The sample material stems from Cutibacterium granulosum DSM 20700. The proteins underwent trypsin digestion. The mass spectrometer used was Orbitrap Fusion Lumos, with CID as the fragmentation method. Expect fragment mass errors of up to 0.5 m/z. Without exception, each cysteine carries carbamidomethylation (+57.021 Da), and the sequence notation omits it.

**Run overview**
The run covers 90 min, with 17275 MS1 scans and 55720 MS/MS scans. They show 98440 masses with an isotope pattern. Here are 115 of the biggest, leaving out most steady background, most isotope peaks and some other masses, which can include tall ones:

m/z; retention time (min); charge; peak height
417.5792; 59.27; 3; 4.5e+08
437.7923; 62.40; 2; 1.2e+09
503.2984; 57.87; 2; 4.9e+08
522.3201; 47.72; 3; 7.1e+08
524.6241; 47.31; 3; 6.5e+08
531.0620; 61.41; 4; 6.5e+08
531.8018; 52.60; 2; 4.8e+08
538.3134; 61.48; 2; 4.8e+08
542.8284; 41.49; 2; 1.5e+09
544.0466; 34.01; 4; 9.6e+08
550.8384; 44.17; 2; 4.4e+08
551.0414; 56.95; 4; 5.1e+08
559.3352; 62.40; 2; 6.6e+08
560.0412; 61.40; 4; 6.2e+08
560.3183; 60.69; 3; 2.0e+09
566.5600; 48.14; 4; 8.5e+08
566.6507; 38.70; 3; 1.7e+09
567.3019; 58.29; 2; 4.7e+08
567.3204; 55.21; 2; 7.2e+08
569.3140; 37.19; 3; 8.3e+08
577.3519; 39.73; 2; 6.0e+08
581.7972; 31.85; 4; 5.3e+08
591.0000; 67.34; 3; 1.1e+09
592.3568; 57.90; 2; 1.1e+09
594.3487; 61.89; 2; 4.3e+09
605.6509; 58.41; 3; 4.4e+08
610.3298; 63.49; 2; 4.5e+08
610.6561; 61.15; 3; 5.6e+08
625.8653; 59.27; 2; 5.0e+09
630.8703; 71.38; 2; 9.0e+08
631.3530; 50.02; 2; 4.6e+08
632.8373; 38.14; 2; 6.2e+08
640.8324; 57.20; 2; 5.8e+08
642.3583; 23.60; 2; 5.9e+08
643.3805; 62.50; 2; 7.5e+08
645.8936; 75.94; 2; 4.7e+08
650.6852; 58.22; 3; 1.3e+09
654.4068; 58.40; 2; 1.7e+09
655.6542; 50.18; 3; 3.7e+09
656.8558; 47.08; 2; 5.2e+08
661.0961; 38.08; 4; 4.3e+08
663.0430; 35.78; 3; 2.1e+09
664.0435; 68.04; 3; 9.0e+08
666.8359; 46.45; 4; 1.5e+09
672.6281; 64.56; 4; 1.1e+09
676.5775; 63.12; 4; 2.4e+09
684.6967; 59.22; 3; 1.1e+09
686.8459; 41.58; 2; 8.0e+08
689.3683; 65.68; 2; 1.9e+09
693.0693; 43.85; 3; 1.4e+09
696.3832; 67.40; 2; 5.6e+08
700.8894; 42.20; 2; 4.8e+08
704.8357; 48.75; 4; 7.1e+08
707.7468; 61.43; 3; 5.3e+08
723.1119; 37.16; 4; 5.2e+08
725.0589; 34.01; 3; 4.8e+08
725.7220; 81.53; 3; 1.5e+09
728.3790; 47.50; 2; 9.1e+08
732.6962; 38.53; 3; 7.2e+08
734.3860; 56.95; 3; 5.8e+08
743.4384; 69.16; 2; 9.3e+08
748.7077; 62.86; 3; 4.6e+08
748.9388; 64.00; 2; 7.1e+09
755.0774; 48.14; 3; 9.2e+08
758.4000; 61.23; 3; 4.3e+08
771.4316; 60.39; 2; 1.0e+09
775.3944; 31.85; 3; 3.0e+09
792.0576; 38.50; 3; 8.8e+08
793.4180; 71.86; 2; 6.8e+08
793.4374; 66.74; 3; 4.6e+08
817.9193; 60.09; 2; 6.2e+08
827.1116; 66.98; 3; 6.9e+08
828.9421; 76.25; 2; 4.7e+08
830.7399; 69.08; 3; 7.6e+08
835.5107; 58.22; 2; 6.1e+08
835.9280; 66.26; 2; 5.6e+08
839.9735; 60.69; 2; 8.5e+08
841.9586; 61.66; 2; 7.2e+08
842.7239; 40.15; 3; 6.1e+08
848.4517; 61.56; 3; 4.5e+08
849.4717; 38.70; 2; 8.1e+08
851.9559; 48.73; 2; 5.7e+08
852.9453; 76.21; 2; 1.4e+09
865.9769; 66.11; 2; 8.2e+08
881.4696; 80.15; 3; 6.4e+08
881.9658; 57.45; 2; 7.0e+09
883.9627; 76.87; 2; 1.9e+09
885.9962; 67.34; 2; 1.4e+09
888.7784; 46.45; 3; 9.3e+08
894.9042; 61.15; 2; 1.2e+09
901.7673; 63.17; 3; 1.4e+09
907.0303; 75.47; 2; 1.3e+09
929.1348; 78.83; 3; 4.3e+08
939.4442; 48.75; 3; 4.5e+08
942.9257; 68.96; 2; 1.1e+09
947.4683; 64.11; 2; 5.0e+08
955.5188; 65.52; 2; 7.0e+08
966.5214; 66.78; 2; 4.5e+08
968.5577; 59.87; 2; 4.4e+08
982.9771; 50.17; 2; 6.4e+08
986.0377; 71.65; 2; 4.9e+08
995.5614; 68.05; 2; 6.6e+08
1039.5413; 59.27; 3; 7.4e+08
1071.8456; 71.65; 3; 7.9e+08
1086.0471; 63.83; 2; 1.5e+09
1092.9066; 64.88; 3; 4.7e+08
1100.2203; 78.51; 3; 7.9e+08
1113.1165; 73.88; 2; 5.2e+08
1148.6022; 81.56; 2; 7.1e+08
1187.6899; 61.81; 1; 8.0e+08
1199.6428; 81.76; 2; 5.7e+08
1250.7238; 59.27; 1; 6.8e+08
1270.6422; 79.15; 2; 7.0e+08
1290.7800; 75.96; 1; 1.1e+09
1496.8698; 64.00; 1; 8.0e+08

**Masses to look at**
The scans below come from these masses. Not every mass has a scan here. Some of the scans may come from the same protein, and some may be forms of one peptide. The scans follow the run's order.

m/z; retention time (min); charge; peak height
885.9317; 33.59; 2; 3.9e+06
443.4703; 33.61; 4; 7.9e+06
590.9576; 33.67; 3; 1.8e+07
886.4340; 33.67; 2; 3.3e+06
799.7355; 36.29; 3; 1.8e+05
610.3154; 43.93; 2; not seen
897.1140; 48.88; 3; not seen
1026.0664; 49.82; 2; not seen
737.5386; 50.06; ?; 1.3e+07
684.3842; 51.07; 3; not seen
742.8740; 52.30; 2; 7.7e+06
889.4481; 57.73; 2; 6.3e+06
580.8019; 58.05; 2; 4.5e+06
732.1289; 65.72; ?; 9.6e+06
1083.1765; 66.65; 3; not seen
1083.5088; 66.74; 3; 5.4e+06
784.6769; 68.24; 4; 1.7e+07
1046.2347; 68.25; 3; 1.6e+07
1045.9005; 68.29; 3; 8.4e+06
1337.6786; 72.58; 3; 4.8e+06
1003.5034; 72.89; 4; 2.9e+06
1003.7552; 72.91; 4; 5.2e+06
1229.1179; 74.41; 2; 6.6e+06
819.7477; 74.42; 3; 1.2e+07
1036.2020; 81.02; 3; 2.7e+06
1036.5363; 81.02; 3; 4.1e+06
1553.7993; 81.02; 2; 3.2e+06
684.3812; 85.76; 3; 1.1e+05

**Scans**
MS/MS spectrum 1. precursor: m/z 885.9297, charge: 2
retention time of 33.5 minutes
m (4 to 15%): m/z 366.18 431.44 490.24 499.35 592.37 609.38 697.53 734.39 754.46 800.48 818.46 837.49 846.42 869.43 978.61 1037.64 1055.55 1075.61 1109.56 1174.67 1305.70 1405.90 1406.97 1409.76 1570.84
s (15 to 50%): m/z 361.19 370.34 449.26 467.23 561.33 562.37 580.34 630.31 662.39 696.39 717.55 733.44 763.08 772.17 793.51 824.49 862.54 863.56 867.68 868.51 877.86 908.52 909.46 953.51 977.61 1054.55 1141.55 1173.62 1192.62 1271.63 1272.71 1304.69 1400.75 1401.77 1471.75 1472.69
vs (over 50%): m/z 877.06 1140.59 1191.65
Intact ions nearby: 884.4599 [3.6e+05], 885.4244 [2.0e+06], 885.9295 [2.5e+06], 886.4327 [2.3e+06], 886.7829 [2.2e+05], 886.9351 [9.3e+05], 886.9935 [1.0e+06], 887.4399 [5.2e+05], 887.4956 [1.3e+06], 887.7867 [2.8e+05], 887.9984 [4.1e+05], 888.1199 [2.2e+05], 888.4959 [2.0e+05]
Ion assignments: 361.19 y(2) | 366.18 b(3) | 449.26 b(4)-H2O | 467.23 b(4) | 562.37 b(5)-H2O | 580.34 b(5) | 592.37 y(4)-NH3 | 609.38 y(4) | 696.39 y(5) | 697.53 y(5) 13C | 717.55 b(6) | 763.08 y(12)-H2O(2+) | 772.17 y(12)(2+) | 800.48 b(7)-H2O | 818.46 b(7) | 824.49 y(6) | 877.06 p-H2O(2+) | 953.51 y(7) | 1054.55 y(8) | 1055.55 y(8) 13C | 1075.61 b(9) | 1173.62 y(9)-H2O | 1174.67 y(9)-H2O 13C | 1191.65 y(9) | 1192.62 y(9) 13C | 1304.69 y(10) | 1305.70 y(10) 13C
Proposed peptides:
1. LDHTIHTEQSFTWR	very strong, 99%

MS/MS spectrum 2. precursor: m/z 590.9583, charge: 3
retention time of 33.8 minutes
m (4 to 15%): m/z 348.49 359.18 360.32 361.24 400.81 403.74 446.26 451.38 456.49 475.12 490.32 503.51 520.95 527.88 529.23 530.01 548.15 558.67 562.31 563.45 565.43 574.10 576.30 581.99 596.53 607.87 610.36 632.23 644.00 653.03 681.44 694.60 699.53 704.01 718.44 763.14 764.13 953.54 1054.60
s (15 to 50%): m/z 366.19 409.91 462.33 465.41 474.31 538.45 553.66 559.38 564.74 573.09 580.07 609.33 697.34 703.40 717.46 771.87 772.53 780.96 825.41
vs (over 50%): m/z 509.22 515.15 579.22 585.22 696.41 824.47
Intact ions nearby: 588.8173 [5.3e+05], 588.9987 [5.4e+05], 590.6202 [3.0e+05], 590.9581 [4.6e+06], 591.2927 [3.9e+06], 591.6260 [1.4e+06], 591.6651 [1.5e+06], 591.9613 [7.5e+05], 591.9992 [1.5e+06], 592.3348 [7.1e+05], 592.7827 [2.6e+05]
Same neutral mass as scan 1, at another charge and at about the same time. Shared peaks include scan 1's b(6), y(2), y(4), y(5), y(6), y(7), y(8) and y(12)(2+).
Ion assignments: 361.24 y(2) | 366.19 b(3) | 400.81 b(7)-H2O(2+) | 409.91 b(7)(2+) | 462.33 y(3) | 474.31 b(8)(2+) | 515.15 y(12)(3+) | 527.88 y(8)(2+) | 538.45 b(9)(2+) | 562.31 b(5)-H2O | 581.99 b(10)(2+) | 585.22 p-H2O(3+) | 596.53 y(9)(2+) | 609.33 y(4) | 610.36 y(4) 13C | 644.00 y(10)-H2O(2+) | 653.03 y(10)(2+) | 696.41 y(5) | 697.34 y(5) 13C | 699.53 b(6)-H2O | 703.40 y(11)(2+) | 717.46 b(6) | 718.44 b(6) 13C | 771.87 y(12)(2+) | 824.47 y(6) | 825.41 y(6) 13C | 953.54 y(7) | 1054.60 y(8)
Proposed peptides:
1. LDHTIHTEQSFTWR	very strong, 99%

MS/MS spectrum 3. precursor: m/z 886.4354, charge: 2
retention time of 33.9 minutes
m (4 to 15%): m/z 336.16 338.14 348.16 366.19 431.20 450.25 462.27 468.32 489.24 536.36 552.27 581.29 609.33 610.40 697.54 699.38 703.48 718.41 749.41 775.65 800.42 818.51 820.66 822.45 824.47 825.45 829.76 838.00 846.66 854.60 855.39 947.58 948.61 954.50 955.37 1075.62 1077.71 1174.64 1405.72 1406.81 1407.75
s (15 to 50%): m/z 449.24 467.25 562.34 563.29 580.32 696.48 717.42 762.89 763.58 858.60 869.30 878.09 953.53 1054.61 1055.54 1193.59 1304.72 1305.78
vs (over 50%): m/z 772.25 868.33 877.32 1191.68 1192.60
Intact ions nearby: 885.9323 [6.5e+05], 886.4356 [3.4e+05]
Ion assignments: 338.14 a(3) | 348.16 b(3)-H2O | 366.19 b(3) | 449.24 b(4)-H2O | 462.27 y(3) | 467.25 b(4) | 468.32 b(4) 13C | 562.34 b(5)-H2O | 563.29 b(5)-H2O 13C | 580.32 b(5) | 581.29 b(5) 13C | 609.33 y(4) | 696.48 y(5) | 697.54 y(5) 13C | 699.38 b(6)-H2O | 703.48 y(11)(2+) | 717.42 b(6) | 718.41 b(6) 13C | 772.25 y(12)(2+) | 800.42 b(7)-H2O | 818.51 b(7) | 824.47 y(6) | 829.76 y(13)(2+) | 877.32 p-H2O(2+) | 947.58 b(8) | 953.53 y(7) | 954.50 y(7) 13C | 1054.61 y(8) | 1055.54 y(8) 13C | 1075.62 b(9) | 1174.64 y(9)-NH3 | 1191.68 y(9) | 1192.60 y(9) 13C | 1304.72 y(10) | 1305.78 y(10) 13C | 1405.72 y(11) | 1406.81 y(11) 13C
Proposed peptides:
1. LDHTIHTEQSFTWR picked at isotope +1	very strong, 99%

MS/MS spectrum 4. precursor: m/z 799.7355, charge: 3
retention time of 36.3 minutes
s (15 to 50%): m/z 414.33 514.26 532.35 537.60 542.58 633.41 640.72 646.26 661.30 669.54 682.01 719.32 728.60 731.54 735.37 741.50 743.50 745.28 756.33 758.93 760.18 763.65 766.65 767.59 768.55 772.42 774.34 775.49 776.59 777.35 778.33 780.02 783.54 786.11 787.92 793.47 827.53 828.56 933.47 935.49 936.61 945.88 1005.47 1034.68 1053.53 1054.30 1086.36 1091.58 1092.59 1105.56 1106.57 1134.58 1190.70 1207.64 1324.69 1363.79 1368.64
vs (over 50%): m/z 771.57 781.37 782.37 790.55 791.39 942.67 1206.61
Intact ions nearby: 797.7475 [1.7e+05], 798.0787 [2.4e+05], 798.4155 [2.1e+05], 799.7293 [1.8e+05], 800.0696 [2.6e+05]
Ion assignments: no ion series assigned
Proposed peptides: no peptide assigned

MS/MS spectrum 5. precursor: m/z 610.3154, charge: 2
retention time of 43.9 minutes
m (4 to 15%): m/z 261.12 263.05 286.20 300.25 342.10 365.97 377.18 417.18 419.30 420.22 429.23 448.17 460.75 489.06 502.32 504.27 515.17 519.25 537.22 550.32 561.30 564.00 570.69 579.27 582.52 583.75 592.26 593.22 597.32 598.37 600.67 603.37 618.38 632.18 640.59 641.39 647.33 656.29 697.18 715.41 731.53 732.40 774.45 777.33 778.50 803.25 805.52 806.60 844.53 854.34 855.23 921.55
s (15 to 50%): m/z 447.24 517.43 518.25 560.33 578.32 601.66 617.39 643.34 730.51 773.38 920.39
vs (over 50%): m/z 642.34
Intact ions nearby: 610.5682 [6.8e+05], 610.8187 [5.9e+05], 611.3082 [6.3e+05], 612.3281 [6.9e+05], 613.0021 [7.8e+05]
Ion assignments: 286.20 y(2)-NH3 | 300.25 b(3) | 417.18 y(3) | 419.30 a(4) | 429.23 b(4)-H2O | 447.24 b(4) | 448.17 b(4) 13C | 460.75 y(8)(2+) | 517.43 y(9)(2+) | 550.32 a(5) | 560.33 b(5)-H2O | 561.30 b(5)-H2O 13C | 578.32 b(5) | 579.27 b(5) 13C | 642.34 y(6) | 643.34 y(6) 13C | 647.33 a(6) | 732.40 b(7) | 773.38 y(7) | 774.45 y(7) 13C | 920.39 y(8) | 921.55 y(8) 13C
Proposed peptides:
1. SVLFMPGANQR	very strong, 99%

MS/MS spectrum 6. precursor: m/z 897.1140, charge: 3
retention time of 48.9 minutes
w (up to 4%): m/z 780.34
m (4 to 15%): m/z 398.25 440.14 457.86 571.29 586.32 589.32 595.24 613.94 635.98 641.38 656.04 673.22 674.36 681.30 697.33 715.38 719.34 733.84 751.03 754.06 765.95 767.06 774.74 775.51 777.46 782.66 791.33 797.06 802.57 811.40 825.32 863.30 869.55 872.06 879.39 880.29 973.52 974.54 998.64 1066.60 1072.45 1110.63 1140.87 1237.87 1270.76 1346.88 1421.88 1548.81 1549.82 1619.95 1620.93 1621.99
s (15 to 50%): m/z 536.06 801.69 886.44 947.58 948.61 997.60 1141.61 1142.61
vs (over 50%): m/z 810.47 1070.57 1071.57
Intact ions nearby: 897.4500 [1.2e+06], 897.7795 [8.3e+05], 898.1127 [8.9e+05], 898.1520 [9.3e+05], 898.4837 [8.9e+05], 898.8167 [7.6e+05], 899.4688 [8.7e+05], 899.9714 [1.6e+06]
Ion assignments: 536.06 y(10)(2+) | 589.32 y(5) | 765.95 b(15)-H2O(2+) | 774.74 b(15)(2+) | 777.46 b(7) | 801.69 b(16)-H2O(2+) | 810.47 b(16)(2+) | 869.55 y(8)-NH3 | 872.06 y(17)(2+) | 886.44 y(8) | 947.58 b(9) | 973.52 y(9) | 1070.57 y(10) | 1071.57 y(10) 13C | 1141.61 y(11) | 1142.61 y(11) 13C | 1237.87 y(24)(2+) | 1270.76 y(12)-H2O | 1548.81 b(15) | 1619.95 b(16) | 1620.93 b(16) 13C
Proposed peptides:
1. TLIHPSQVAPANDGFAPSPAEVEDAR	strong, 90%

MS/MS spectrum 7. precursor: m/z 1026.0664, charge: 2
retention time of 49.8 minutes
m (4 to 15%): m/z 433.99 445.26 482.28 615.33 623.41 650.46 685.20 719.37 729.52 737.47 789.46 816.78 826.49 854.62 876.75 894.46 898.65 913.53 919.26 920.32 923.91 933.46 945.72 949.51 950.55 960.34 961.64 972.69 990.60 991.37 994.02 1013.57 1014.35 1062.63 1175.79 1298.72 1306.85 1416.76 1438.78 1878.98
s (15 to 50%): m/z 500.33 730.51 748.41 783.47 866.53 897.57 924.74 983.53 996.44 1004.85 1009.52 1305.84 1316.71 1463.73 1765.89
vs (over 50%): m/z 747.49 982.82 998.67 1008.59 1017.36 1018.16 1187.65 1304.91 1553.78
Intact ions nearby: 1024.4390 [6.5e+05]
Ion assignments: 445.26 y(4)-NH3 | 615.33 b(6)-NH3 | 719.37 a(7) | 729.52 b(7)-H2O | 747.49 b(7) | 748.41 b(7) 13C | 789.46 y(7) | 961.64 y(9) | 972.69 b(9)-NH3 | 1017.36 p-H2O(2+) | 1062.63 y(10) | 1175.79 y(11) | 1304.91 y(12) | 1305.84 y(12) 13C
Proposed peptides:
1. RPLHAGDEITATLTITSVR	strong, 90%

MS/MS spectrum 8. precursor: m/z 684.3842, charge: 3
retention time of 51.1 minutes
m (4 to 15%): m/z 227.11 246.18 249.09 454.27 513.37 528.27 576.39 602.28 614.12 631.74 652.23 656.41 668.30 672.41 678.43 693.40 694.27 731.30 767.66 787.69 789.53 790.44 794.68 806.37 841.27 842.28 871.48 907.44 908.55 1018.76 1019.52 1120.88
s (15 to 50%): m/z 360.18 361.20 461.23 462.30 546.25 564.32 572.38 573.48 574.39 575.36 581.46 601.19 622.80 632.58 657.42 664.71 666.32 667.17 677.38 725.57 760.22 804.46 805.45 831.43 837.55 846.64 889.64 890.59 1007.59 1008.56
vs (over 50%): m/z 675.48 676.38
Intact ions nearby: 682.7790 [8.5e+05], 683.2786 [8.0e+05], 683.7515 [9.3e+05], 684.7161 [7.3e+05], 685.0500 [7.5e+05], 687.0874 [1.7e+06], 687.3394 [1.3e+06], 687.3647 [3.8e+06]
Ion assignments: 361.20 y(3) | 462.30 y(4) | 546.25 b(10)(2+) | 572.38 b(11)-H2O(2+) | 575.36 y(5) or b(5) | 581.46 b(11)(2+) | 622.80 b(12)-H2O(2+) | 676.38 y(6) | 677.38 y(6) 13C | 789.53 y(7) | 889.64 b(17)(2+) | 890.59 y(8)
Proposed peptides:
1. RPLHAGDEITATLTITSVR	very strong, 99%

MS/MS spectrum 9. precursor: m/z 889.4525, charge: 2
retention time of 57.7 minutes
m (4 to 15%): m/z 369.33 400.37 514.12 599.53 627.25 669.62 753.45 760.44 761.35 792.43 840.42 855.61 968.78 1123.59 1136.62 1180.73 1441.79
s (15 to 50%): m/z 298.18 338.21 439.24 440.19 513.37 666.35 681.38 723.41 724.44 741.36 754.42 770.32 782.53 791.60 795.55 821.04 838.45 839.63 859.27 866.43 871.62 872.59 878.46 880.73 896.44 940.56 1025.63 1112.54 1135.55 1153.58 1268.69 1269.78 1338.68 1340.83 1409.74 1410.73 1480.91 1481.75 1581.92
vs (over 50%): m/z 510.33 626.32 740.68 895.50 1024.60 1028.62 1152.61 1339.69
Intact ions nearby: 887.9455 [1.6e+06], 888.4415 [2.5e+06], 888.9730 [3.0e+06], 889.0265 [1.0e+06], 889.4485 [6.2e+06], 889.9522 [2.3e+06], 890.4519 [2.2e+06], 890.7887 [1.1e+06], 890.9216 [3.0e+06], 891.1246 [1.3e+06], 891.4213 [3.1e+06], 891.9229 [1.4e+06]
Ion assignments: 298.18 b(3) | 338.21 y(2) | 369.33 b(4) | 439.24 y(3) | 510.33 y(4) | 626.32 b(6) | 627.25 b(6) 13C | 666.35 y(6) | 723.41 y(7) | 724.44 y(7) 13C | 754.42 b(7) | 838.45 y(8) | 866.43 b(8)-NH3 | 878.46 y(9)-NH3 | 880.73 p-H2O(2+) | 895.50 y(9) | 896.44 y(9) 13C | 940.56 b(9) | 1024.60 y(10) | 1025.63 y(10) 13C | 1112.54 b(11) | 1135.55 y(11)-NH3 | 1136.62 y(11)-NH3 13C | 1152.61 y(11) | 1153.58 y(11) 13C | 1268.69 b(13) | 1269.78 b(13) 13C | 1338.68 y(12) | 1339.69 b(14) | 1340.83 b(14) 13C | 1409.74 y(13) | 1410.73 y(13) 13C
Proposed peptides:
1. ALIAAWQEGN[+0.9840]GGVATYR	very strong, 98%

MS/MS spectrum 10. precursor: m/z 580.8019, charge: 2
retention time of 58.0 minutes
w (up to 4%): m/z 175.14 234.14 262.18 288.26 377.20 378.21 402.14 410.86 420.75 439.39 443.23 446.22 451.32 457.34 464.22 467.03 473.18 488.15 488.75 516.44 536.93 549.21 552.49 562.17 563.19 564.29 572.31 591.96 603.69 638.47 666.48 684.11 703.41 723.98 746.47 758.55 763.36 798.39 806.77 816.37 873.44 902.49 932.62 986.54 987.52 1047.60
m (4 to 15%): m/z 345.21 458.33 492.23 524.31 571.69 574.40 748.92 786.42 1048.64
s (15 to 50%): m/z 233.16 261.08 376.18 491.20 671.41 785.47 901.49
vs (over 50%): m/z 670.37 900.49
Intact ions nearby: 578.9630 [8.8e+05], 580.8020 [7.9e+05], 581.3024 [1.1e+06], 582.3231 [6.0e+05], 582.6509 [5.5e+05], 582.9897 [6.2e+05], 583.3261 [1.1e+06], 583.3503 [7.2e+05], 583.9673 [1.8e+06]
Ion assignments: 175.14 y(1) | 233.16 a(2) | 261.08 b(2) | 288.26 y(2) | 345.21 y(3) | 376.18 b(3) | 377.20 b(3) 13C | 458.33 y(4) | 473.18 b(4)-H2O | 491.20 b(4) | 492.23 b(4) 13C | 524.31 y(9)(2+) | 670.37 y(6) | 671.41 y(6) 13C | 703.41 b(6) | 785.47 y(7) | 786.42 y(7) 13C | 798.39 b(7)-H2O | 816.37 b(7) | 873.44 b(8) | 900.49 y(8) | 901.49 y(8) 13C | 986.54 b(9) | 1047.60 y(9)
Proposed peptides:
1. LFDDPDLGLR	very strong, 99%

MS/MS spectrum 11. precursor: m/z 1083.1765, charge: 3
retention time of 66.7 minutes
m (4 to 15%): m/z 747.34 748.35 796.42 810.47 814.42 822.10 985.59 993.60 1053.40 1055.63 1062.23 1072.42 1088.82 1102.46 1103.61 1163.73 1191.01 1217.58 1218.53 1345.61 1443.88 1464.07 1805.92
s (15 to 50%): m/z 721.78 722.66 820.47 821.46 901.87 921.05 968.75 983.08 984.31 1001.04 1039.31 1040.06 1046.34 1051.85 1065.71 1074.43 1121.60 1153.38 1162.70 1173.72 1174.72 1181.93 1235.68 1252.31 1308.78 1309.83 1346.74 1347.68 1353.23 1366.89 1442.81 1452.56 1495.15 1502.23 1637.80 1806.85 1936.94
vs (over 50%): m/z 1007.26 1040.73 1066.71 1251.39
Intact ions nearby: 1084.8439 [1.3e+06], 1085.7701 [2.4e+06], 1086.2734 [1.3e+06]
Ion assignments: 747.34 b(7) | 822.10 y(15)(2+) | 901.87 y(16)(2+) | 1007.26 y(18)(2+) | 1040.73 y(9)-H2O | 1055.63 b(10)-NH3 | 1072.42 b(10) | 1088.82 y(19)(2+) | 1153.38 y(20)(2+) | 1173.72 y(10) | 1217.58 b(11)-H2O | 1218.53 b(11)-NH3 | 1235.68 b(11) | 1251.39 y(22)(2+) | 1308.78 y(23)(2+) | 1345.61 y(12) | 1442.81 y(13) | 1443.88 y(13) 13C | 1805.92 b(16)
Proposed peptides:
1. FLANADDPVEYPLCAEPGDDTSAFVQHLR	strong, 90%

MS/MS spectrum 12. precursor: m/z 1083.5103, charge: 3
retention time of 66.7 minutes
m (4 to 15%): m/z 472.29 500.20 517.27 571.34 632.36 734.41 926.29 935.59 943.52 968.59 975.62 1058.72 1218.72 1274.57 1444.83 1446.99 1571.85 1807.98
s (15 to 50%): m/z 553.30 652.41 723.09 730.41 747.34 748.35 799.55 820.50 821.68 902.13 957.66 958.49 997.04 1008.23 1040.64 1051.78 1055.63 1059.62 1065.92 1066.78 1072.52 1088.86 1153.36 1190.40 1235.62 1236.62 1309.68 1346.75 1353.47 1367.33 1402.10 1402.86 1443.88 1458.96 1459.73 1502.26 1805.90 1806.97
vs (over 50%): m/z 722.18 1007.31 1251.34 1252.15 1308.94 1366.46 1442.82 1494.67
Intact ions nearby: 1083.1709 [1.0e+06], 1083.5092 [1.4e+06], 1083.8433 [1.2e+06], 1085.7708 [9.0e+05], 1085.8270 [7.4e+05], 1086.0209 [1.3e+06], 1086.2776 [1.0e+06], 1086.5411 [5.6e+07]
Ion assignments: 517.27 b(5) | 553.30 y(4) | 632.36 b(6) | 652.41 y(5) | 722.18 y(13)(2+) | 730.41 b(7)-NH3 | 747.34 b(7) | 748.35 b(7) 13C | 799.55 y(6) | 902.13 y(16)(2+) | 943.52 b(9) | 957.66 y(8) | 958.49 y(17)(2+) | 1007.31 y(18)(2+) | 1058.72 y(9) | 1072.52 b(10) | 1088.86 y(19)(2+) | 1153.36 y(20)(2+) | 1235.62 b(11) | 1236.62 b(11) 13C | 1251.34 y(22)(2+) | 1308.94 y(23)(2+) | 1366.46 y(24)(2+) | 1402.10 y(25)(2+) | 1442.82 y(13) | 1443.88 y(13) 13C | 1458.96 y(26)(2+) | 1494.67 y(27)(2+) | 1571.85 y(14) | 1805.90 b(16) | 1806.97 b(16) 13C
Proposed peptides:
1. FLANADDPVEYPLCAEPGDDTSAFVQHLR picked at isotope +1	very strong, 99%

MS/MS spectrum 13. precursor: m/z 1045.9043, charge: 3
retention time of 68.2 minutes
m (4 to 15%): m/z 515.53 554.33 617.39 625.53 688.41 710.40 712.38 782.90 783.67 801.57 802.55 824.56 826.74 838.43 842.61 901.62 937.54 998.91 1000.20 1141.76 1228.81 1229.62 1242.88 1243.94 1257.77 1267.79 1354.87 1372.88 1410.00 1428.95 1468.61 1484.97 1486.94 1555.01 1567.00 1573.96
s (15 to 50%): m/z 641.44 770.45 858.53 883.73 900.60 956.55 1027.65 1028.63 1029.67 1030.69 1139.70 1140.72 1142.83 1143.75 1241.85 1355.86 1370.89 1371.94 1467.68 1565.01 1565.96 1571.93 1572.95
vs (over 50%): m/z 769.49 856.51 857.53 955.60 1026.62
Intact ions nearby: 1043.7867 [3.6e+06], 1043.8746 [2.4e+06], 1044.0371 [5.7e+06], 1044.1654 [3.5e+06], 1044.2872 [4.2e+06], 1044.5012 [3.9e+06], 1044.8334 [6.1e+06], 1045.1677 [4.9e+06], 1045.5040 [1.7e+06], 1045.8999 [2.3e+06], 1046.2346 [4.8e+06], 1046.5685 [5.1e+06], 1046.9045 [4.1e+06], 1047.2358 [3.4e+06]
Ion assignments: 515.53 b(9)(2+) | 554.33 y(6) | 617.39 b(5) | 641.44 y(7) | 688.41 b(6) | 712.38 y(8) | 769.49 y(9) | 770.45 y(9) 13C | 782.90 y(17)(2+) | 801.57 b(7) | 856.51 y(10) | 857.53 y(10) 13C | 883.73 y(20)(2+) | 900.60 b(8) | 937.54 y(11)-H2O | 955.60 y(11) | 956.55 y(11) 13C | 1026.62 y(12) | 1027.65 y(12) 13C | 1029.67 b(9) | 1030.69 b(9) 13C | 1139.70 y(13) | 1142.83 b(10) | 1143.75 b(10) 13C | 1241.85 b(11) | 1242.88 b(11) 13C | 1267.79 y(14) | 1354.87 y(15) | 1370.89 b(12) | 1484.97 b(14) | 1565.01 y(17) | 1571.93 b(15) | 1572.95 b(15) 13C
Proposed peptides:
1. YRPTVALVELVEGGSPLSQLAVSGASGGVHGK	very strong, 99%

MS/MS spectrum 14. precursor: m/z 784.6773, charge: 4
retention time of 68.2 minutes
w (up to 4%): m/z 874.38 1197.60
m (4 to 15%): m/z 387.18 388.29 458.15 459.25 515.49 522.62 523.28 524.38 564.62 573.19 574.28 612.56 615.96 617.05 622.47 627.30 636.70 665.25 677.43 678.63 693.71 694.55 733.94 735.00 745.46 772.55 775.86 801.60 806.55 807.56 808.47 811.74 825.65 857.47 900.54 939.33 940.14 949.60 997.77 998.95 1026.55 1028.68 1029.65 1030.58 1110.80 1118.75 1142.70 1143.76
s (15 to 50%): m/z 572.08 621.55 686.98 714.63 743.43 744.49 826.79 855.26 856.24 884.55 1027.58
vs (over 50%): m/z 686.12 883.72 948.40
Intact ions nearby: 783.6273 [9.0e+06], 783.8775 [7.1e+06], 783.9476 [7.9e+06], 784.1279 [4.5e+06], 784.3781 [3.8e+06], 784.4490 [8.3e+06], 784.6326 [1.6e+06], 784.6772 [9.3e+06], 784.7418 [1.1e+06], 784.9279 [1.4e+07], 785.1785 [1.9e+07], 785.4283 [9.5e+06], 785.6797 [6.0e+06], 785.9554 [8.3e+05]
Same neutral mass as scan 13, in a different charge state and at about the same time. Recurring here: scan 13's b(7), b(8), b(9), b(9)(2+), b(10), y(12) and y(20)(2+).
Ion assignments: 515.49 b(9)(2+) | 572.08 b(10)(2+) | 621.55 b(11)(2+) | 686.12 b(12)(2+) | 714.63 b(13)(2+) | 801.60 b(7) | 826.79 y(18)(2+) | 855.26 y(19)(2+) | 883.72 y(20)(2+) | 900.54 b(8) | 948.40 y(21)(2+) | 997.77 y(22)(2+) | 1026.55 y(12) | 1029.65 b(9) | 1030.58 b(9) 13C | 1118.75 y(24)(2+) | 1142.70 b(10) | 1143.76 b(10) 13C
Proposed peptides:
1. YRPTVALVELVEGGSPLSQLAVSGASGGVHGK	very strong, 99%

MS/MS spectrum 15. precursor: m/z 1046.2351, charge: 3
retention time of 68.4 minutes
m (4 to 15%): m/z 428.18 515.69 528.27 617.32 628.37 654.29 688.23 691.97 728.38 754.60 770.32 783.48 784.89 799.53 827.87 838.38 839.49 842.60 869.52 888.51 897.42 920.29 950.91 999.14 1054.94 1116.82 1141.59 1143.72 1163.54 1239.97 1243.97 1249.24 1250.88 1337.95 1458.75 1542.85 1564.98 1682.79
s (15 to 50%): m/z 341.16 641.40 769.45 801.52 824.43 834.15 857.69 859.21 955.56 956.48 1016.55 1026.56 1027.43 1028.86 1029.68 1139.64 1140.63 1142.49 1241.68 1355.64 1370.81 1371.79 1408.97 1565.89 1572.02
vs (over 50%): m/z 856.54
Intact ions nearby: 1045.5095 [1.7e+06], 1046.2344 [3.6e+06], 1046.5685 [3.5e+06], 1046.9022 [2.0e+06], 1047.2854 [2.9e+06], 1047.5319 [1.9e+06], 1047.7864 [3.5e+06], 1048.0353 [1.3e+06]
Ion assignments: 341.16 y(3) | 617.32 b(5) | 641.40 y(7) | 769.45 y(9) | 770.32 y(9) 13C | 801.52 b(7) | 856.54 y(10) | 857.69 y(10) 13C | 955.56 y(11) | 956.48 y(11) 13C | 999.14 b(19)(2+) | 1026.56 y(12) | 1029.68 b(9) | 1139.64 y(13) | 1241.68 b(11) | 1370.81 b(12) | 1371.79 b(12) 13C | 1408.97 y(30)(2+) | 1564.98 y(17) | 1572.02 b(15)
Proposed peptides:
1. YRPTVALVELVEGGSPLSQLAVSGASGGVHGK picked at isotope +1	strong, 95%
2. YRPTVALVELVEGGSPLSQ[+0.9840]LAVSGASGGVHGK	very weak, 5%

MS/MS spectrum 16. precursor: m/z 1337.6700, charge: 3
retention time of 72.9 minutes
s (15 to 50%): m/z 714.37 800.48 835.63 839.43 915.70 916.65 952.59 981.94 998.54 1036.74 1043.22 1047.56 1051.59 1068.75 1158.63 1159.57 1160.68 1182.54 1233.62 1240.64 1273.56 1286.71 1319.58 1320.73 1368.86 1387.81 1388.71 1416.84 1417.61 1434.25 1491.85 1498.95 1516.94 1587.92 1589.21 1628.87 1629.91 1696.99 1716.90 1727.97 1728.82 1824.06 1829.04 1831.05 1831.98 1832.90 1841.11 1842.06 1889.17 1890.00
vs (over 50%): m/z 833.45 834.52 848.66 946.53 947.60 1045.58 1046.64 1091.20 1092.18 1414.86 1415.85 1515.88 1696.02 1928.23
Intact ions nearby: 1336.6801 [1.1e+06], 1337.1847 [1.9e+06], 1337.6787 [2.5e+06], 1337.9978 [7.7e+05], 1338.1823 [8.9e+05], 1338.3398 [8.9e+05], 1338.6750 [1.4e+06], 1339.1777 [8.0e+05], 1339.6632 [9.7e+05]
Ion assignments: 839.43 y(7) | 848.66 y(15)(2+) | 952.59 y(8) | 981.94 y(18)(2+) | 1051.59 y(9) | 1158.63 b(22)(2+) | 1182.54 y(10) | 1233.62 b(11) | 1320.73 b(12) | 1696.02 y(15) | 1696.99 y(15) 13C
Proposed peptides:
1. ITEFATAIRDDSPAYQGPDPVAPPTFAMVIAAHAWQR	strong, 90%

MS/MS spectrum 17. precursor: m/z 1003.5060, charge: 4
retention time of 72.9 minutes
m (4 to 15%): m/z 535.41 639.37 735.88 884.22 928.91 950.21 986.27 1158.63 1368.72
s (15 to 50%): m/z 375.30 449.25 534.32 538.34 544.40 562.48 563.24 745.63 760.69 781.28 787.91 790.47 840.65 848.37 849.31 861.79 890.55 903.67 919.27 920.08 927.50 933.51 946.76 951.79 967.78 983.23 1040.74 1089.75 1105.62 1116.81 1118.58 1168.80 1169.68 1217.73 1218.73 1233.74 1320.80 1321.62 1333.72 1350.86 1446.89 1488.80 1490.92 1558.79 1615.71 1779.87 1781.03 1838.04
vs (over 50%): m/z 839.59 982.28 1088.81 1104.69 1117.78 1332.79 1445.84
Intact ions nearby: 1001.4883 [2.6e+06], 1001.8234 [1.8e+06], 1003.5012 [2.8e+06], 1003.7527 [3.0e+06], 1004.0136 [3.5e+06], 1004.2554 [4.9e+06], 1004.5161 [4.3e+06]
The same neutral mass as scan 16, in a different charge state and at about the same time. Shared peaks include that scan's b(11), b(12), b(22)(2+), y(7) and y(18)(2+).
Ion assignments: 534.32 a(5) | 544.40 b(5)-H2O | 562.48 b(5) | 839.59 y(7) | 840.65 y(7) 13C | 884.22 y(16)(2+) | 890.55 b(16)(2+) | 919.27 b(17)(2+) | 967.78 b(18)(2+) | 982.28 y(18)(2+) | 1116.81 y(21)(2+) | 1158.63 b(22)(2+) | 1233.74 b(11) | 1320.80 b(12) | 1321.62 b(12) 13C | 1488.80 b(14) | 1779.87 b(16) | 1781.03 b(16) 13C
Proposed peptides:
1. ITEFATAIRDDSPAYQGPDPVAPPTFAMVIAAHAWQR	strong, 90%

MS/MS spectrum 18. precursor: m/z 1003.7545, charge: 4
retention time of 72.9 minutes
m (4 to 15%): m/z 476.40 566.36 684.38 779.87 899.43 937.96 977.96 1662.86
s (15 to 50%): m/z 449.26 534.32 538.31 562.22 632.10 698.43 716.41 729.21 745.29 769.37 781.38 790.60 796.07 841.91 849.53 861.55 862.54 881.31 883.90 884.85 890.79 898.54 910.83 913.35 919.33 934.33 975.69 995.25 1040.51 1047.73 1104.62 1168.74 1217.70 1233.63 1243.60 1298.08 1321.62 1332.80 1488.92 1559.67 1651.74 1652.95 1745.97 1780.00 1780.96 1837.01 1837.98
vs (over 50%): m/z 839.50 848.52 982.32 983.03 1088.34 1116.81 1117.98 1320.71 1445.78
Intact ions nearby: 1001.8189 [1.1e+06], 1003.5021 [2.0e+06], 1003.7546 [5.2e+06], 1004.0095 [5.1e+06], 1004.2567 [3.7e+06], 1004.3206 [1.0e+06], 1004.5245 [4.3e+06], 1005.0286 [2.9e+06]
Ion assignments: 534.32 a(5) | 562.22 b(5) | 716.41 b(7)-H2O | 839.50 y(7) | 841.91 y(23)(3+) | 848.52 y(15)(2+) | 890.79 b(16)(2+) | 919.33 b(17)(2+) | 975.69 a(9) | 982.32 y(18)(2+) | 1088.34 y(20)(2+) | 1116.81 y(21)(2+) | 1233.63 b(11) | 1298.08 y(24)(2+) | 1320.71 b(12) | 1321.62 b(12) 13C | 1488.92 b(14) | 1651.74 b(15) | 1780.00 b(16) | 1780.96 b(16) 13C | 1837.01 b(17) | 1837.98 b(17) 13C
Proposed peptides:
1. ITEFATAIRDDSPAYQGPDPVAPPTFAMVIAAHAWQR picked at isotope +1	moderate, 80%
2. ITEFATAIRDDSPAYQ[+0.9840]GPDPVAPPTFAMVIAAHAWQR	very weak, 10%

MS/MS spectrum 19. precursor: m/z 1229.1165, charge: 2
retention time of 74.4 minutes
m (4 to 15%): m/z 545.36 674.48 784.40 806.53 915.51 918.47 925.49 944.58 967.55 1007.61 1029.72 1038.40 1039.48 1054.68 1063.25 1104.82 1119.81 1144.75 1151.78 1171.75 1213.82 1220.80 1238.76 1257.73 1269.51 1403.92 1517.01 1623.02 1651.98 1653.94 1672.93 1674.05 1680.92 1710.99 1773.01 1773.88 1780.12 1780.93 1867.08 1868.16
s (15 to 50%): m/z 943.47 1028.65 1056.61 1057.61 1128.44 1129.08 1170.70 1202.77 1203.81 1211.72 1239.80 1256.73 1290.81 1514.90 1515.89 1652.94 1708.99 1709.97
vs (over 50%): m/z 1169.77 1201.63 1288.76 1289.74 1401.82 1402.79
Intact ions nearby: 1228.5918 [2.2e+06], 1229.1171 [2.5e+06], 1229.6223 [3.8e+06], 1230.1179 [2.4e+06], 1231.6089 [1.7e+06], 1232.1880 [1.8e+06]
Ion assignments: 545.36 y(5) | 674.48 y(6) | 806.53 b(8) | 915.51 a(9) | 918.47 y(8) | 925.49 b(9)-H2O | 943.47 b(9) | 944.58 b(9) 13C | 1007.61 y(18)(2+) | 1028.65 a(10) | 1056.61 b(10) | 1057.61 b(10) 13C | 1128.44 y(20)(2+) | 1169.77 b(11) | 1170.70 b(11) 13C | 1201.63 y(10) | 1202.77 y(10) 13C | 1238.76 b(12)-H2O | 1256.73 b(12) | 1257.73 b(12) 13C | 1288.76 y(11) | 1401.82 y(12) | 1402.79 y(12) 13C | 1514.90 y(13) | 1515.89 y(13) 13C | 1651.98 y(14) | 1652.94 b(15) | 1653.94 b(15) 13C | 1708.99 y(15) | 1709.97 y(15) 13C | 1780.12 y(16) | 1780.93 y(16) 13C | 1867.08 y(17)
Proposed peptides:
1. SDIQFSAGHLISPWLMELEAGR	very strong, 99%

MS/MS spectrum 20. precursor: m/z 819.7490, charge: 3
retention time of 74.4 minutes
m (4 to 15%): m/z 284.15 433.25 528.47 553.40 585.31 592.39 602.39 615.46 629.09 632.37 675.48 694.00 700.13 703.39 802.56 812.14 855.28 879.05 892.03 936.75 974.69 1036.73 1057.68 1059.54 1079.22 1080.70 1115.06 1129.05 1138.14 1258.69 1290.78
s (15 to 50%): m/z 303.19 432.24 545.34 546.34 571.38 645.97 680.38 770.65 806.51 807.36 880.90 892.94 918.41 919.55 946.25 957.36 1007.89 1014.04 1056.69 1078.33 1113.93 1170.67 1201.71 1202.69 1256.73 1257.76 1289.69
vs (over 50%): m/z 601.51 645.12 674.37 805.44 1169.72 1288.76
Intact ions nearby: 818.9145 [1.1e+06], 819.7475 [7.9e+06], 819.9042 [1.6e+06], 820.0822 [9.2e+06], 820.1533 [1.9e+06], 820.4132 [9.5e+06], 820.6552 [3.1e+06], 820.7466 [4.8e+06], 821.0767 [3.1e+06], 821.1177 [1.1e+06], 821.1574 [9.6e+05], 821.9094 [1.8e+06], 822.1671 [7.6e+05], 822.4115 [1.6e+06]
The same neutral mass as scan 19, at another charge and at about the same time. The peaks in common include that scan's b(10), b(11), b(12), y(5), y(6), y(10), y(11) and y(18)(2+).
Ion assignments: 303.19 y(3) | 432.24 y(4) | 433.25 y(4) 13C | 545.34 y(5) | 585.31 b(11)(2+) | 601.51 y(10)(2+) | 629.09 b(12)(2+) | 645.12 y(11)(2+) | 674.37 y(6) | 675.48 y(6) 13C | 770.65 b(14)(2+) | 805.44 y(7) | 855.28 y(15)(2+) | 957.36 b(17)(2+) | 1007.89 y(18)(2+) | 1056.69 b(10) | 1057.68 b(10) 13C | 1078.33 b(19)(2+) | 1113.93 b(20)(2+) | 1169.72 b(11) | 1170.67 b(11) 13C | 1201.71 y(10) | 1202.69 y(10) 13C | 1256.73 b(12) | 1257.76 b(12) 13C | 1288.76 y(11) | 1289.69 y(11) 13C
Proposed peptides:
1. SDIQFSAGHLISPWLMELEAGR	very strong, 99%

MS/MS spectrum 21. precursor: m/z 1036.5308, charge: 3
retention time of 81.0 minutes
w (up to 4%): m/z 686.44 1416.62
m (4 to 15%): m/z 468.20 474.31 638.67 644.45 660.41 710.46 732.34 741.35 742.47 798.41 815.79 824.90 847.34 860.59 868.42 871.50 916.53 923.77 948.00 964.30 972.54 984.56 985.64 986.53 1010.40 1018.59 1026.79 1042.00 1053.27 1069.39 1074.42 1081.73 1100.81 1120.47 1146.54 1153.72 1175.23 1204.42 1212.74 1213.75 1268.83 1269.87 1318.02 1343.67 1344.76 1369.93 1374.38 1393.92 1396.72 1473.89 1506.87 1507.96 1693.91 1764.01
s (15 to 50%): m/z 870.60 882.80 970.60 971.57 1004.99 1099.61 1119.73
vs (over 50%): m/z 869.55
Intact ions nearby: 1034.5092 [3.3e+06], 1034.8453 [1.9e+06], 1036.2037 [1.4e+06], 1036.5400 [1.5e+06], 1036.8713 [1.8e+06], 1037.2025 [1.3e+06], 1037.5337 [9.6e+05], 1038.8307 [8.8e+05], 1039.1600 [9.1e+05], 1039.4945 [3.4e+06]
Ion assignments: 474.31 y(4) | 644.45 y(6) | 741.35 b(8) | 742.47 b(8) 13C | 798.41 b(9) | 869.55 y(8) | 870.60 y(8) 13C | 882.80 b(18)(2+) | 970.60 y(9) | 971.57 y(9) 13C | 984.56 b(11) | 985.64 b(11) 13C | 1004.99 b(20)(2+) or y(18)-H2O(2+) | 1099.61 y(10) | 1100.81 y(10) 13C | 1120.47 y(20)(2+) or b(22)(2+) | 1175.23 y(22)-H2O(2+) | 1212.74 y(11) | 1213.75 y(11) 13C | 1318.02 b(26)(2+) | 1343.67 y(12) | 1374.38 b(27)(2+) | 1396.72 y(13)-H2O | 1693.91 b(17)
Proposed peptides:
1. IAADLDAAGADPQ[+0.9840]LAIWAMIETPQAVLDAR	weak, 55%
2. IAADLDAAGADPQLAIWAMIETPQAVLDAR picked at isotope +1	very weak, 10%
3. another sequence or form	very weak, 35%

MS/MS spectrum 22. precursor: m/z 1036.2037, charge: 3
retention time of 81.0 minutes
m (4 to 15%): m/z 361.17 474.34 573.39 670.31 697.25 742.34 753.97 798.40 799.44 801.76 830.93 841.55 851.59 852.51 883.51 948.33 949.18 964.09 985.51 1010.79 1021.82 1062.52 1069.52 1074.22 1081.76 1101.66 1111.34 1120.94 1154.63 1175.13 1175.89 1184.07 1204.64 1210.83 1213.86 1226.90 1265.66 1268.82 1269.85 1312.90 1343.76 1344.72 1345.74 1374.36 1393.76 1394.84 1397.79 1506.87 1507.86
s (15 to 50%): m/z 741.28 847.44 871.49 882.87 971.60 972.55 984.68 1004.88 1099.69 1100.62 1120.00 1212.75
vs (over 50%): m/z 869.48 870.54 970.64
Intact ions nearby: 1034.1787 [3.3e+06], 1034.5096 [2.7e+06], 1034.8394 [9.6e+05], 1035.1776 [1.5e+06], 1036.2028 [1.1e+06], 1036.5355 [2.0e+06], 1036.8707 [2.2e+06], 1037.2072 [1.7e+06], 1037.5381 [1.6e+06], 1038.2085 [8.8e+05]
Ion assignments: 361.17 y(3) | 474.34 y(4) | 573.39 y(5) | 670.31 b(7) | 697.25 b(15)(2+) | 753.97 b(16)(2+) | 798.40 b(9) | 841.55 a(10) | 869.48 b(10) or y(8) | 882.87 b(18)(2+) | 948.33 b(19)(2+) | 970.64 y(9) | 971.60 y(9) 13C | 984.68 b(11) | 985.51 b(11) 13C | 1004.88 b(20)(2+) | 1069.52 b(21)(2+) | 1099.69 y(10) | 1100.62 y(10) 13C | 1120.00 y(20)(2+) or b(22)(2+) | 1184.07 y(22)(2+) | 1212.75 y(11) | 1213.86 y(11) 13C | 1343.76 y(12) | 1393.76 b(15) | 1394.84 b(15) 13C | 1397.79 y(13)-NH3 | 1506.87 b(16) | 1507.86 b(16) 13C
Proposed peptides:
1. IAADLDAAGADPQLAIWAMIETPQAVLDAR	very strong, 99%

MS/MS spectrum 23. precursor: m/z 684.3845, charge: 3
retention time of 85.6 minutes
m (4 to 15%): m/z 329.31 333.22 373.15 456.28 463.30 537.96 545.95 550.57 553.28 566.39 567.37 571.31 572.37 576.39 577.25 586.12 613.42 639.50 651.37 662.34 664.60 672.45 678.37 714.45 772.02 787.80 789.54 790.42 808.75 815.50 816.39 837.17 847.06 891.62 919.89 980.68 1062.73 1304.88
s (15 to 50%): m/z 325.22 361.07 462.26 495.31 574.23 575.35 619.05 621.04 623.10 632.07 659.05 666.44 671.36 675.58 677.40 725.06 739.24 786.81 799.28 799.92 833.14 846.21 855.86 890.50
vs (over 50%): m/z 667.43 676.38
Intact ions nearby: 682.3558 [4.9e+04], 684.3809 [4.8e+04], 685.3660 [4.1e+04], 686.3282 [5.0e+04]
Same precursor as scan 8, but 35 min later. The peaks in common include scan 8's b(10)(2+), y(3), y(4), y(6), y(7) and y(8).
Ion assignments: 361.07 y(3) | 462.26 y(4) | 463.30 y(4) 13C | 495.31 b(9)(2+) | 545.95 b(10)(2+) | 572.37 b(11)-H2O(2+) | 575.35 y(5) or b(5) | 632.07 b(12)(2+) | 676.38 y(6) | 677.40 y(6) 13C | 739.24 y(14)(2+) or b(14)(2+) | 789.54 y(7) | 846.21 b(16)(2+) | 890.50 y(8) | 891.62 y(8) 13C | 1062.73 y(10)
Proposed peptides:
1. RPLHAGDEITATLTITSVR	strong, 90%

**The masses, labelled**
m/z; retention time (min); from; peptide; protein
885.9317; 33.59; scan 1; LDHTIHTEQSFTWR; UPF0336 protein H641_09305 (U1ETZ8)
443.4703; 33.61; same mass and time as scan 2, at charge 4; LDHTIHTEQSFTWR; UPF0336 protein H641_09305 (U1ETZ8)
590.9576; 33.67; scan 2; LDHTIHTEQSFTWR; UPF0336 protein H641_09305 (U1ETZ8)
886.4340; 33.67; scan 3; LDHTIHTEQSFTWR picked at isotope +1; UPF0336 protein H641_09305 (U1ETZ8)
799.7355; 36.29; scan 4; unassigned; -
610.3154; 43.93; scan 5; SVLFMPGANQR; HpcH/HpaI aldolase/citrate lyase family protein (U1FBE4)
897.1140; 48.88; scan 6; TLIHPSQVAPANDGFAPSPAEVEDAR; HpcH/HpaI aldolase/citrate lyase family protein (U1FBE4)
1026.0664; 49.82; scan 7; RPLHAGDEITATLTITSVR; UPF0336 protein H641_09305 (U1ETZ8)
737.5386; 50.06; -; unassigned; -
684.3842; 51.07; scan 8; RPLHAGDEITATLTITSVR; UPF0336 protein H641_09305 (U1ETZ8)
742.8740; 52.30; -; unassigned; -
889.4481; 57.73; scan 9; ALIAAWQEGN[+0.9840]GGVATYR; HpcH/HpaI aldolase/citrate lyase family protein (U1FBE4)
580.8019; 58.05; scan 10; LFDDPDLGLR; UPF0336 protein H641_09305 (U1ETZ8)
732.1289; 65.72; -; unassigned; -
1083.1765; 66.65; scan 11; FLANADDPVEYPLCAEPGDDTSAFVQHLR; Uncharacterized protein (A0A9X5LUB9)
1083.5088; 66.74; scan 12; FLANADDPVEYPLCAEPGDDTSAFVQHLR picked at isotope +1; Uncharacterized protein (A0A9X5LUB9)
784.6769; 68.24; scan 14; YRPTVALVELVEGGSPLSQLAVSGASGGVHGK; Uncharacterized protein (A0A9X5LUB9)
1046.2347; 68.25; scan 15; YRPTVALVELVEGGSPLSQLAVSGASGGVHGK picked at isotope +1; Uncharacterized protein (A0A9X5LUB9)
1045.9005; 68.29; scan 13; YRPTVALVELVEGGSPLSQLAVSGASGGVHGK; Uncharacterized protein (A0A9X5LUB9)
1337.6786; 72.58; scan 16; ITEFATAIRDDSPAYQGPDPVAPPTFAMVIAAHAWQR; UPF0336 protein H641_09305 (U1ETZ8)
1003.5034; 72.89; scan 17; ITEFATAIRDDSPAYQGPDPVAPPTFAMVIAAHAWQR; UPF0336 protein H641_09305 (U1ETZ8)
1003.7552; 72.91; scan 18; ITEFATAIRDDSPAYQGPDPVAPPTFAMVIAAHAWQR picked at isotope +1 (uncertain); UPF0336 protein H641_09305 (U1ETZ8)
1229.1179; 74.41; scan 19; SDIQFSAGHLISPWLMELEAGR; Uncharacterized protein (A0A9X5LUB9)
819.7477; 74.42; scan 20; SDIQFSAGHLISPWLMELEAGR; Uncharacterized protein (A0A9X5LUB9)
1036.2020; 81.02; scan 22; IAADLDAAGADPQLAIWAMIETPQAVLDAR; HpcH/HpaI aldolase/citrate lyase family protein (U1FBE4)
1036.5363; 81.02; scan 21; IAADLDAAGADPQ[+0.9840]LAIWAMIETPQAVLDAR (uncertain); HpcH/HpaI aldolase/citrate lyase family protein (U1FBE4), if the peptide is right
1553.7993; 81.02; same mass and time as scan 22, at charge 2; IAADLDAAGADPQLAIWAMIETPQAVLDAR; HpcH/HpaI aldolase/citrate lyase family protein (U1FBE4)
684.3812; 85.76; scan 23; RPLHAGDEITATLTITSVR; UPF0336 protein H641_09305 (U1ETZ8)

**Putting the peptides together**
- Scans 1, 2, 3, 7, 8, 10, 16, 17, 18 and 23: 4 peptides of UPF0336 protein H641_09305 (H641_09305, U1ETZ8). These scans cover residues 25-104 of its 142 residues.
- Scans 5, 6, 9 and 22: 4 peptides of HpcH/HpaI aldolase/citrate lyase family protein (H641_05968, U1FBE4). These scans cover residues 10-20, 108-137 and 219-261 of its 289 residues. Scan 21 may belong here too.
- Scans 11, 12, 13, 14, 15, 19 and 20: 3 peptides of Uncharacterized protein (L860_07520, A0A9X5LUB9). These scans cover residues 79-110, 115-143 and 173-194 of its 274 residues.